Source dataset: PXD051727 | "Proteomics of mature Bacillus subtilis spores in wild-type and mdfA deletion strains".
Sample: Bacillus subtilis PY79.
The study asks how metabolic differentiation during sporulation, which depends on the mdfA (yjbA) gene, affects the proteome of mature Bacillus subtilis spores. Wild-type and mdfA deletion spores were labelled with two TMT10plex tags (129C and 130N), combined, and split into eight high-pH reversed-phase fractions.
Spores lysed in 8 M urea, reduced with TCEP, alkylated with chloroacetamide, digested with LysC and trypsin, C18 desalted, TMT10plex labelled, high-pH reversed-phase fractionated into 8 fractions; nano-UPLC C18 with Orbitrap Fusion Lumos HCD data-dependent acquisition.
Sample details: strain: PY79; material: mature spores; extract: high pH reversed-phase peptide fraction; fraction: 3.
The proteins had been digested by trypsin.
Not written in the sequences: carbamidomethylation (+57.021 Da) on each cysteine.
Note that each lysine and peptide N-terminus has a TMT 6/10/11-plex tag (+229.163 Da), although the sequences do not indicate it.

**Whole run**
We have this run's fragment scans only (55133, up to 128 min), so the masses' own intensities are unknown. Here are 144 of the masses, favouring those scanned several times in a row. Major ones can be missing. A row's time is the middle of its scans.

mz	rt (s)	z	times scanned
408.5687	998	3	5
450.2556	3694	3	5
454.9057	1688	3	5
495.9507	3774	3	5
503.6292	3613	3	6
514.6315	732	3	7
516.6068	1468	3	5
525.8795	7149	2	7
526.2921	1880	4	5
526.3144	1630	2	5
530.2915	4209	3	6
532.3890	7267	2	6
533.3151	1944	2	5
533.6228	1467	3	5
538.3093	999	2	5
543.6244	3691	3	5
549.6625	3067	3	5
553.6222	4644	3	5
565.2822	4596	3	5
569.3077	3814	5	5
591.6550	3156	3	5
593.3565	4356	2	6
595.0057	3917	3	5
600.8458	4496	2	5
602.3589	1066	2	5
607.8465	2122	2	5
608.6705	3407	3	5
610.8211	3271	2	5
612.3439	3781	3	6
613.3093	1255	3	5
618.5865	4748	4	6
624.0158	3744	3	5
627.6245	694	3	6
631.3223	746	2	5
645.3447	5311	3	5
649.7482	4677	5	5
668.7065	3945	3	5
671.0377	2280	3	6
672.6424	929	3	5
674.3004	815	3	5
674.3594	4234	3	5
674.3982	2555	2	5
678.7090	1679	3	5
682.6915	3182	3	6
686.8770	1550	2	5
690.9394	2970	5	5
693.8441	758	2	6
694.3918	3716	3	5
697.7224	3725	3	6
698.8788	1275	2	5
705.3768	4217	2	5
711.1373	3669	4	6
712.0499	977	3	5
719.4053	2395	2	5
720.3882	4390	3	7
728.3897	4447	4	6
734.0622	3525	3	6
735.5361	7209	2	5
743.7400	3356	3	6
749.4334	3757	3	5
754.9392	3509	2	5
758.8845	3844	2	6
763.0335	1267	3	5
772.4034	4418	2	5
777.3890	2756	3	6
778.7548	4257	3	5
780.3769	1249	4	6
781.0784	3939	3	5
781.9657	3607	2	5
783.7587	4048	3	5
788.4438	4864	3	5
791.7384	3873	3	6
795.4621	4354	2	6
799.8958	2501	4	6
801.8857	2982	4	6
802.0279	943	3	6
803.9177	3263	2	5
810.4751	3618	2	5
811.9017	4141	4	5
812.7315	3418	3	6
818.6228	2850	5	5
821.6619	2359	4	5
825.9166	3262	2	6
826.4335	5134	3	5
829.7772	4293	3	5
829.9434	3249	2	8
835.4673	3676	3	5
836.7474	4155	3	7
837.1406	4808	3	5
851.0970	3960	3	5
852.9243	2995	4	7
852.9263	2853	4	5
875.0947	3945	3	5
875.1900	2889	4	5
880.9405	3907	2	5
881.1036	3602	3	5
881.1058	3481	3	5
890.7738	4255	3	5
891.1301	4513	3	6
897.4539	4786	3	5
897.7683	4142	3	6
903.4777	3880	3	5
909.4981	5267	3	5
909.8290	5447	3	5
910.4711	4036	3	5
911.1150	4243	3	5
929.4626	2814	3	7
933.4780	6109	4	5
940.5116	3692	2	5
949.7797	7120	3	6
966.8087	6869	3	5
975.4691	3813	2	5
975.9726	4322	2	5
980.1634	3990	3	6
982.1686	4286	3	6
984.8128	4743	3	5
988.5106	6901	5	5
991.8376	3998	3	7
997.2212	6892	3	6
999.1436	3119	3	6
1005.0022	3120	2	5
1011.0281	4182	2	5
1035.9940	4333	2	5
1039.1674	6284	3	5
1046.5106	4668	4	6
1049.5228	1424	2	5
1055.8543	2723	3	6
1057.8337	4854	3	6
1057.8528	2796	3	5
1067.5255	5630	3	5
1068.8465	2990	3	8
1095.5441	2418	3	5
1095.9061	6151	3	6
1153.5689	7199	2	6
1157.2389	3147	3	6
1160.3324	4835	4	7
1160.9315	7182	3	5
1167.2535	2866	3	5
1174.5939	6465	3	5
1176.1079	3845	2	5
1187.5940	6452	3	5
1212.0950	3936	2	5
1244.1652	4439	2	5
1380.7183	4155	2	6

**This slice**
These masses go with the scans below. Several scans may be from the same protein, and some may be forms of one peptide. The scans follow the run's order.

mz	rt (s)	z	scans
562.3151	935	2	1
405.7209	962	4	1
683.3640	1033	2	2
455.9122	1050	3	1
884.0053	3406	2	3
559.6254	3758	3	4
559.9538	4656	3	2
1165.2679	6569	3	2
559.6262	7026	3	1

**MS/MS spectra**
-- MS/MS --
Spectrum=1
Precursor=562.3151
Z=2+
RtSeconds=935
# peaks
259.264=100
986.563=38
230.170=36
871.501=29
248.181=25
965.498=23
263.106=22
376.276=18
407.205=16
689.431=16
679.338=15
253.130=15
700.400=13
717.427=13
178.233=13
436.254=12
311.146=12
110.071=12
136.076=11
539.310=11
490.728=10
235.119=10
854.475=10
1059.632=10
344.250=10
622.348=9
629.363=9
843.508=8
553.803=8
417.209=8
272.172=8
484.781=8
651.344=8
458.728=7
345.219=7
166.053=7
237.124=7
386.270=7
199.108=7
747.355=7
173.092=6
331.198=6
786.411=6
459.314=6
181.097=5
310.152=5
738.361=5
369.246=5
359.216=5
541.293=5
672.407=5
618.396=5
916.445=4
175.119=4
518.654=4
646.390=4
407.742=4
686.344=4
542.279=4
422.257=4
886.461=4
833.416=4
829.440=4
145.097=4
Candidate peptides:
- RPYAPGPH (secure, 99%)
Source protein: Small ribosomal subunit protein uS4 (rpsD, P21466)
Assignments: y2 at 253.130; y3 at 310.152; y4 at 407.205; y7 at 738.361; b1 at 386.270; b3 at 646.390; b4 at 717.427; b4²⁺ at 359.216; b5²⁺ at 407.742; b6 at 871.501; b6²⁺ at 436.254; b7²⁺ at 484.781; y2-H2O at 235.119; b3-NH3 at 629.363; b4-NH3 at 700.400; b6-NH3 at 854.475; a3 at 618.396; a4 at 689.431; a6 at 843.508; precursor-NH3²⁺ at 553.803; imm. H at 110.071; imm. Y at 136.076; whole tag at 230.170

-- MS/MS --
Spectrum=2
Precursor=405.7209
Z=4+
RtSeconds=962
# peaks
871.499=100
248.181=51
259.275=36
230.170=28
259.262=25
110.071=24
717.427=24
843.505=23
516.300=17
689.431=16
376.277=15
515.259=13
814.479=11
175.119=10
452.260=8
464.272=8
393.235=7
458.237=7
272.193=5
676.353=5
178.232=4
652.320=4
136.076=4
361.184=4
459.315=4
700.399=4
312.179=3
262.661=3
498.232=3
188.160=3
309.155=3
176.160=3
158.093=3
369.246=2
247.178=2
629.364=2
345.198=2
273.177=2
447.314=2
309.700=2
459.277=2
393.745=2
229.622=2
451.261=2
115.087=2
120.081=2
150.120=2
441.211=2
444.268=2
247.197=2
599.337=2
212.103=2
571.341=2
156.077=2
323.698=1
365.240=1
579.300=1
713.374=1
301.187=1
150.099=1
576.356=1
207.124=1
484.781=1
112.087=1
Against scan 1, the neutral mass is about 496.24 Da heavier. Recurring here: scan 1's b4, b6 and b7²⁺.
Candidate peptides:
- RPYAPGPHGPGQ[+0.9840]R (secure, 98%)
Source protein: Small ribosomal subunit protein uS4 (rpsD, P21466)
Assignments: y1 at 175.119; y3 at 361.184; y4 at 458.237; y4²⁺ at 229.622; y5 at 515.259; y6 at 652.320; b3²⁺ at 323.698; b4 at 717.427; b5 at 814.479; b6 at 871.499; b7²⁺ at 484.781; y1-NH3 at 158.093; y4-NH3 at 441.211; y5-NH3 at 498.232; b3-NH3 at 629.364; b4-NH3 at 700.399; a4 at 689.431; a6 at 843.505; internal-GPG at 212.103; imm. H at 110.071; imm. R-NH3 at 112.087; imm. Y at 136.076; whole tag at 230.170

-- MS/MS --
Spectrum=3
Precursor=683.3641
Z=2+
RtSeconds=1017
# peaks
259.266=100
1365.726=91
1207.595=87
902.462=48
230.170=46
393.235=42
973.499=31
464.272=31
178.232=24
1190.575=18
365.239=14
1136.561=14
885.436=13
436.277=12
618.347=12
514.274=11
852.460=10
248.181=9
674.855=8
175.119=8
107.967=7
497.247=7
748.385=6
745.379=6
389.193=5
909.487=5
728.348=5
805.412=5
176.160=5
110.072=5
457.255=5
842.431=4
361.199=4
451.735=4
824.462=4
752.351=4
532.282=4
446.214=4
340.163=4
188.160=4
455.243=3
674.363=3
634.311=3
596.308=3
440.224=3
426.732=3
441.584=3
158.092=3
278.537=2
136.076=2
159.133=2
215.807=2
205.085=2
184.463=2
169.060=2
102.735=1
Candidate peptides:
- YAPGPHGPGQR (secure, 99%)
Source protein: Small ribosomal subunit protein uS4 (rpsD, P21466)
Assignments: y1 at 175.119; y4 at 457.255; y5 at 514.274; y7 at 748.385; y8 at 805.412; y9 at 902.462; y9²⁺ at 451.735; y10 at 973.499; b1 at 393.235; b2 at 464.272; b4 at 618.347; b6 at 852.460; b6²⁺ at 426.732; b7 at 909.487; b7²⁺ at 455.243; b9²⁺ at 532.282; b10²⁺ at 596.308; y1-NH3 at 158.092; y4-NH3 at 440.224; y5-NH3 at 497.247; y6-NH3 at 634.311; y9-NH3 at 885.436; a1 at 365.239; a2 at 436.277; a6 at 824.462; precursor-H2O²⁺ at 674.363; precursor-NH3²⁺ at 674.855; precursor at 1365.726; internal-GPGQ at 340.163; internal-PGPH at 389.193; internal-PGPHG at 446.214; imm. H at 110.072; imm. Y at 136.076; whole tag at 230.170

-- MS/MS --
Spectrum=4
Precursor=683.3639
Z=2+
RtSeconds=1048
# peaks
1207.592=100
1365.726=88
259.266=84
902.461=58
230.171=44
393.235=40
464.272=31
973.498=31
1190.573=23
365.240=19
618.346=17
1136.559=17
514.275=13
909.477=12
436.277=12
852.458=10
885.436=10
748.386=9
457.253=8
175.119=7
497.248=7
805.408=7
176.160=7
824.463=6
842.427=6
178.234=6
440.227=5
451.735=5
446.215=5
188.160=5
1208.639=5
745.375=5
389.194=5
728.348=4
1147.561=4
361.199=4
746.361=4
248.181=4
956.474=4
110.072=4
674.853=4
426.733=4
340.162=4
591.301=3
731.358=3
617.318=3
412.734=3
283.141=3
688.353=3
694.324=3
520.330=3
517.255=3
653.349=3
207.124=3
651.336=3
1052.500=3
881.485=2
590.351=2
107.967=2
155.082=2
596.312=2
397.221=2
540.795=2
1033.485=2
Same precursor as scan 3. Shared peaks include that scan's y1, y4, y5, y7, y8, y9, y9²⁺ and y10.
Candidate peptides:
- YAPGPHGPGQR (secure, 99%)
Source protein: Small ribosomal subunit protein uS4 (rpsD, P21466)
Assignments: y1 at 175.119; y4 at 457.253; y5 at 514.275; y6 at 651.336; y7 at 748.386; y8 at 805.408; y9 at 902.461; y9²⁺ at 451.735; y10 at 973.498; b1 at 393.235; b2 at 464.272; b4 at 618.346; b6 at 852.458; b6²⁺ at 426.733; b7 at 909.477; b10²⁺ at 596.312; y4-NH3 at 440.227; y5-NH3 at 497.248; y7-NH3 at 731.358; y9-NH3 at 885.436; y10-NH3 at 956.474; a1 at 365.240; a2 at 436.277; a4 at 590.351; a6 at 824.463; a7 at 881.485; precursor-NH3²⁺ at 674.853; precursor at 1365.726; internal-PG at 155.082; internal-PGQ at 283.141; internal-GPGQ at 340.162; internal-PGPH at 389.194; internal-PGPHG at 446.215; imm. H at 110.072; whole tag at 230.171

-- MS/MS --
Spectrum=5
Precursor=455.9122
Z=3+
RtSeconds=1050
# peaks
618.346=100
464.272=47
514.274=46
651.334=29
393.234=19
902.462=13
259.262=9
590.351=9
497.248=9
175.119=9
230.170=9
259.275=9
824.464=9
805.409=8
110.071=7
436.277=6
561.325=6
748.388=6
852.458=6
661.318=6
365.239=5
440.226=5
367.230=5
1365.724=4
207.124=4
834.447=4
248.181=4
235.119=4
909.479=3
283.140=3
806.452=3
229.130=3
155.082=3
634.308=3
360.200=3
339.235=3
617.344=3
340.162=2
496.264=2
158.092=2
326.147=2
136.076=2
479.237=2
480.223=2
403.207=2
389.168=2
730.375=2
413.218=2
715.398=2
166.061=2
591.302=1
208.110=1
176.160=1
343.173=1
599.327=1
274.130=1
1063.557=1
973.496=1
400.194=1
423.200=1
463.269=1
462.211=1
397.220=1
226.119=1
Same neutral mass as scan 3, in a different charge state. Shared peaks include scan 3's b6, b7, y1, y5, y7, y8, y9 and y10.
Candidate peptides:
- YAPGPHGPGQR (secure, 99%)
Source protein: Small ribosomal subunit protein uS4 (rpsD, P21466)
Assignments: y1 at 175.119; y3 at 360.200; y4²⁺ at 229.130; y5 at 514.274; y6 at 651.334; y7 at 748.388; y8 at 805.409; y8²⁺ at 403.207; y9 at 902.462; y10 at 973.496; b1 at 393.234; b2 at 464.272; b3 at 561.325; b4 at 618.346; b5 at 715.398; b6 at 852.458; b7 at 909.479; b9 at 1063.557; y1-NH3 at 158.092; y3-NH3 at 343.173; y4-NH3 at 440.226; y5-NH3 at 497.248; y6-NH3 at 634.308; b6-H2O at 834.447; a1 at 365.239; a2 at 436.277; a4 at 590.351; a6 at 824.464; precursor at 1365.724; internal-PG at 155.082; internal-PH-CO at 207.124; internal-APG at 226.119; internal-PH at 235.119; internal-PGQ at 283.140; internal-GPGQ at 340.162; imm. H at 110.071; imm. Y at 136.076; whole tag at 230.170

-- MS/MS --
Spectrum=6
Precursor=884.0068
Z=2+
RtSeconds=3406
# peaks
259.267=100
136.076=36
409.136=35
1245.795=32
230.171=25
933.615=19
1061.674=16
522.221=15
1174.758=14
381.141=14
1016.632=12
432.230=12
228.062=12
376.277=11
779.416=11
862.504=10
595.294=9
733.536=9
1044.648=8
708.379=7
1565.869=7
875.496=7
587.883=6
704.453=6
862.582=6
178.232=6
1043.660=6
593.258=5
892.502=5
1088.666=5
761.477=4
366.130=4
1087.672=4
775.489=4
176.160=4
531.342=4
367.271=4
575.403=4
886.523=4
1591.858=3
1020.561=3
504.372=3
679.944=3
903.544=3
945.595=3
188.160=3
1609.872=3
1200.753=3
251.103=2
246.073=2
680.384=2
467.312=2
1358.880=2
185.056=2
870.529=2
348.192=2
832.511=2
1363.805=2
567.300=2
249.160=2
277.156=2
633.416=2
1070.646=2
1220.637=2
Candidate peptides: unassigned

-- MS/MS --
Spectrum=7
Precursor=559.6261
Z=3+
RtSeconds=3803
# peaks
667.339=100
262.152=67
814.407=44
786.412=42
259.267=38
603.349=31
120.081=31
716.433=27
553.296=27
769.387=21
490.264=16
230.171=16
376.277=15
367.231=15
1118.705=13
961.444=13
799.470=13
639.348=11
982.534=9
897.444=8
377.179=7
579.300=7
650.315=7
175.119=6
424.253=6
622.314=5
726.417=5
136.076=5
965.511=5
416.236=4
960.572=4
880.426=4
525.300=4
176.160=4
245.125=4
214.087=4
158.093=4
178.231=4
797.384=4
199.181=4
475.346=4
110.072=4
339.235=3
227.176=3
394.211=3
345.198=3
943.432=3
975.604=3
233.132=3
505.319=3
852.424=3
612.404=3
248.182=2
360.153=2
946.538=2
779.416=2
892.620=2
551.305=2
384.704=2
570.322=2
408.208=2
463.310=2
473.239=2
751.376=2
Candidate peptides:
- HGENFM[+15.9949]ILLDSR (secure, 99%)
Source protein: Small ribosomal subunit protein uS4 (rpsD, P21466)
Assignments: y1 at 175.119; y2 at 262.152; y3 at 377.179; y4 at 490.264; y5 at 603.349; y6 at 716.433; b1 at 367.231; b2 at 424.253; b3 at 553.296; b4 at 667.339; b5 at 814.407; b6 at 961.444; y1-NH3 at 158.093; y2-NH3 at 245.125; y3-NH3 at 360.153; y4-NH3 at 473.239; y7-CH4SO at 799.470; y8-CH4SO at 946.538; b4-NH3 at 650.315; b5-NH3 at 797.384; b6-CH4SO at 897.444; b6-H2O at 943.432; a1 at 339.235; a3 at 525.300; a4 at 639.348; a5 at 786.412; internal-IL-CO at 199.181; internal-IL at 227.176; imm. H at 110.072; imm. F at 120.081; whole tag at 230.171

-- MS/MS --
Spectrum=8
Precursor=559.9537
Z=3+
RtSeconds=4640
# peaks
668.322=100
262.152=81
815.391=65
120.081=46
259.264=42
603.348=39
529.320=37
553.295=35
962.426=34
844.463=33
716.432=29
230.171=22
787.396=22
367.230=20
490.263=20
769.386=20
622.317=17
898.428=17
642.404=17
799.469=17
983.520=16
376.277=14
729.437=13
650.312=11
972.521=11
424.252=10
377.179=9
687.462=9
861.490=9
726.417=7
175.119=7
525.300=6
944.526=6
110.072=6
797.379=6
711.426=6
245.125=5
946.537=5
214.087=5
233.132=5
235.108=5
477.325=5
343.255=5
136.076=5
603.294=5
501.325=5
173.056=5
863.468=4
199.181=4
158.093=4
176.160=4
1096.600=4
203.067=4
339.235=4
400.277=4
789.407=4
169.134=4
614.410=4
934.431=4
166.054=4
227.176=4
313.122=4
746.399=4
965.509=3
Relative to scan 7, this peptide measures about 0.98 Da heavier. Recurring here: scan 7's b2, b3, y1, y2, y3, y4, y5 and y6. Moved by the same mass: scan 7's b4 to 668.322, b5 to 815.391, b6 to 962.426.
Candidate peptides:
- HGEN[+0.9840]FM[+15.9949]ILLDSR (secure, 99%)
Source protein: Small ribosomal subunit protein uS4 (rpsD, P21466)
Assignments: y1 at 175.119; y2 at 262.152; y3 at 377.179; y4 at 490.263; y5 at 603.348; y6 at 716.432; y7 at 863.468; b1 at 367.230; b2 at 424.252; b3 at 553.295; b4 at 668.322; b5 at 815.391; b6 at 962.426; y1-NH3 at 158.093; y2-NH3 at 245.125; y7-CH4SO at 799.469; y8-CH4SO at 946.537; b4-H2O at 650.312; b5-H2O at 797.379; b6-CH4SO at 898.428; a1 at 339.235; a3 at 525.300; a5 at 787.396; a6 at 934.431; internal-IL-CO at 199.181; internal-DS at 203.067; internal-IL at 227.176; imm. H at 110.072; imm. F at 120.081; whole tag at 230.171

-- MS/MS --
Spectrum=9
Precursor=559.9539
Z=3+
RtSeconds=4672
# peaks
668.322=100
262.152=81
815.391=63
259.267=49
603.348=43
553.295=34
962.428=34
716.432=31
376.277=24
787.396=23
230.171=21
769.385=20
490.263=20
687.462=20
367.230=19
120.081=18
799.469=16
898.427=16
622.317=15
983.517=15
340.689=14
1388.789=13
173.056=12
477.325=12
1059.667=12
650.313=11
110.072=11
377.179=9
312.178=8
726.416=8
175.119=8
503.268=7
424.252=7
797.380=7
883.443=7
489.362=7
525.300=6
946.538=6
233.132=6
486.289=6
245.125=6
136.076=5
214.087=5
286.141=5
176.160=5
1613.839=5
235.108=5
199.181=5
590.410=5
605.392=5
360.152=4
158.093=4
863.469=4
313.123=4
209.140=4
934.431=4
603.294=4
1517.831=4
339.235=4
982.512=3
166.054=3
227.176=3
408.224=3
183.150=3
Same precursor as scan 8. Shared peaks include that scan's b6, y1, y2, y3, y4, y5, y6 and y7.
Candidate peptides:
- HGEN[+0.9840]FM[+15.9949]ILLDSR (secure, 99%)
Source protein: Small ribosomal subunit protein uS4 (rpsD, P21466)
Assignments: y1 at 175.119; y2 at 262.152; y3 at 377.179; y4 at 490.263; y5 at 603.348; y6 at 716.432; y7 at 863.469; b1 at 367.230; b2 at 424.252; b3 at 553.295; b4 at 668.322; b5 at 815.391; b6 at 962.428; y1-NH3 at 158.093; y2-NH3 at 245.125; y3-NH3 at 360.152; y7-CH4SO at 799.469; y8-CH4SO at 946.538; b4-H2O at 650.313; b5-H2O at 797.380; b6-CH4SO at 898.427; a1 at 339.235; a3 at 525.300; a5 at 787.396; a6 at 934.431; internal-IL-CO at 199.181; internal-IL at 227.176; imm. H at 110.072; imm. F at 120.081; whole tag at 230.171

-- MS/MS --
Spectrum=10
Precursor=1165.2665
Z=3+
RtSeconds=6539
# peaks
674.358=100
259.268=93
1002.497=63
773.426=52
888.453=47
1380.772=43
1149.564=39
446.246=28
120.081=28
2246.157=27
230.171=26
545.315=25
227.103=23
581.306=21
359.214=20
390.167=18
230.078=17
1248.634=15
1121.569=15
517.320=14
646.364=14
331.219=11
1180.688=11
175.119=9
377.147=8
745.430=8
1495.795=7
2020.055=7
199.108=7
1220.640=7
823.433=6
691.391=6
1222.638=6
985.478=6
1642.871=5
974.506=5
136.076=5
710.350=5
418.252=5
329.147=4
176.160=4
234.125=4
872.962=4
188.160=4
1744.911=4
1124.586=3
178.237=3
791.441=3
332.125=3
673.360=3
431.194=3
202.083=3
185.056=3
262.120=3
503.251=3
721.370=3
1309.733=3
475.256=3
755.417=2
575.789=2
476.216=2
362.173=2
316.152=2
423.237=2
Candidate peptides:
- ESVEVN[+0.9840]NFVPEYLTFDAEKLEGTFTR (secure, 98%)
Source protein: Small ribosomal subunit protein uS4 (rpsD, P21466)
Assignments: y1 at 175.119; y3 at 423.237; y5 at 581.306; y6 at 710.350; y7 at 823.433; y8 at 1180.688; y9 at 1309.733; y10 at 1380.772; y11 at 1495.795; y12 at 1642.871; y15 at 2020.055; y17 at 2246.157; b1 at 359.214; b2 at 446.246; b3 at 545.315; b4 at 674.358; b5 at 773.426; b6 at 888.453; b7 at 1002.497; b8 at 1149.564; b9 at 1248.634; y9-H2O²⁺ at 646.364; b5-H2O at 755.417; b7-NH3 at 985.478; a1 at 331.219; a2 at 418.252; a3 at 517.320; a5 at 745.430; a7 at 974.506; a8 at 1121.569; a9 at 1220.640; internal-PE-CO at 199.108; internal-N[+0.9840]N-CO at 202.083; internal-PE at 227.103; internal-N[+0.9840]N at 230.078; internal-NF-CO at 234.125; internal-NF at 262.120; internal-SVE at 316.152; internal-VN[+0.9840]N at 329.147; internal-N[+0.9840]NF at 377.147; internal-PEY at 390.167; internal-VN[+0.9840]NF at 476.216; internal-PEYL at 503.251; imm. F at 120.081; imm. Y at 136.076; whole tag at 230.171

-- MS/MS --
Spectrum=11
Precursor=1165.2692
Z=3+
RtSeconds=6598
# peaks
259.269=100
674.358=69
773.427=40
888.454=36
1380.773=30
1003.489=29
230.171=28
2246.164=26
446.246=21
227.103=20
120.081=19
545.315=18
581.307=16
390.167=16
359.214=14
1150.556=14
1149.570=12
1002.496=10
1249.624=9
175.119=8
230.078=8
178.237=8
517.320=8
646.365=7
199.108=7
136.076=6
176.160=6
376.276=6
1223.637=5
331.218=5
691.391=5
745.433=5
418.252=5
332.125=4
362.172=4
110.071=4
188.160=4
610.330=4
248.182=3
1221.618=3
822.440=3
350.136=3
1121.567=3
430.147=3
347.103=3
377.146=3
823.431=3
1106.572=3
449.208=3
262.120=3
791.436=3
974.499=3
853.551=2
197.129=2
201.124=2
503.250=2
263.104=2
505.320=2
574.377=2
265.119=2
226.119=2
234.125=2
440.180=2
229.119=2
The same precursor as scan 10. Shared peaks include that scan's b6, b7, b8, y1, y5, y7, y10 and y17.
Candidate peptides:
- ESVEVN[+0.9840]NFVPEYLTFDAEKLEGTFTR (secure, 98%)
Source protein: Small ribosomal subunit protein uS4 (rpsD, P21466)
Assignments: y1 at 175.119; y5 at 581.307; y7 at 823.431; y10 at 1380.773; y17 at 2246.164; b1 at 359.214; b2 at 446.246; b3 at 545.315; b4 at 674.358; b5 at 773.427; b6 at 888.454; b7 at 1002.496; b8 at 1149.570; y9-H2O²⁺ at 646.365; a1 at 331.218; a2 at 418.252; a3 at 517.320; a5 at 745.433; a7 at 974.499; a8 at 1121.567; internal-VP at 197.129; internal-PE-CO at 199.108; internal-VE-CO at 201.124; internal-PE at 227.103; internal-VE at 229.119; internal-N[+0.9840]N at 230.078; internal-NF-CO at 234.125; internal-NF at 262.120; internal-FD at 263.104; internal-N[+0.9840]NF at 377.146; internal-PEY at 390.167; internal-PEYL at 503.250; imm. F at 120.081; imm. Y at 136.076; whole tag at 230.171

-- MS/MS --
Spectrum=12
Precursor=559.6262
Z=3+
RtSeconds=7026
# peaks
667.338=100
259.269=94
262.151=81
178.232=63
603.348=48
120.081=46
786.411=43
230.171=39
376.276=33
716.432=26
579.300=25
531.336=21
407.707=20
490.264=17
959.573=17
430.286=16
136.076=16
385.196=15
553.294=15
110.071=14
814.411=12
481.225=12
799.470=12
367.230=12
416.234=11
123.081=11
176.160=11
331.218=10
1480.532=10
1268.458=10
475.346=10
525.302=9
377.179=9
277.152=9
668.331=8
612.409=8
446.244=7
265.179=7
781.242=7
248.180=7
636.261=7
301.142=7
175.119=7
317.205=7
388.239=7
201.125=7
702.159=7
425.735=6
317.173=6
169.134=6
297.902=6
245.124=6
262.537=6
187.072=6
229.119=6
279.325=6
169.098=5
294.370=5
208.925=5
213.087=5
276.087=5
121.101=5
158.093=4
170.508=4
The same precursor as scan 7, but 54 min later. Recurring here: that scan's b4, b5, y1, y2, y3, y4, y5 and y6.
Candidate peptides:
- HGENFM[+15.9949]ILLDSR (secure, 99%)
Source protein: Small ribosomal subunit protein uS4 (rpsD, P21466)
Assignments: y1 at 175.119; y2 at 262.151; y3 at 377.179; y4 at 490.264; y5 at 603.348; y6 at 716.432; b1 at 367.230; b3 at 553.294; b3²⁺ at 277.152; b4 at 667.338; b5 at 814.411; b5²⁺ at 407.707; b6²⁺ at 481.225; y1-NH3 at 158.093; y2-NH3 at 245.124; y7-CH4SO at 799.470; a3 at 525.302; a5 at 786.411; internal-GE at 187.072; internal-LD-CO at 201.125; internal-LD at 229.119; imm. H at 110.071; imm. F at 120.081; whole tag at 230.171

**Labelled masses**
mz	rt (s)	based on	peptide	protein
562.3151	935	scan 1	RPYAPGPH	rpsD
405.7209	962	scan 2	RPYAPGPHGPGQ[+0.9840]R	rpsD
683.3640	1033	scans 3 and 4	YAPGPHGPGQR	rpsD
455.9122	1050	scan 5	YAPGPHGPGQR	rpsD
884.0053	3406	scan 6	unknown	-
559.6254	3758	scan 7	HGENFM[+15.9949]ILLDSR	rpsD
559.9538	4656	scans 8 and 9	HGEN[+0.9840]FM[+15.9949]ILLDSR	rpsD
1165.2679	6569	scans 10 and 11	ESVEVN[+0.9840]NFVPEYLTFDAEKLEGTFTR	rpsD
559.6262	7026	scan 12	HGENFM[+15.9949]ILLDSR	rpsD

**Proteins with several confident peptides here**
- Scans 1, 2, 3, 4, 5, 7, 8, 9, 10, 11 and 12: 5 peptides of Small ribosomal subunit protein uS4 (rpsD, P21466). These scans cover residues 29-41, 82-93 and 153-178 of its 200 residues.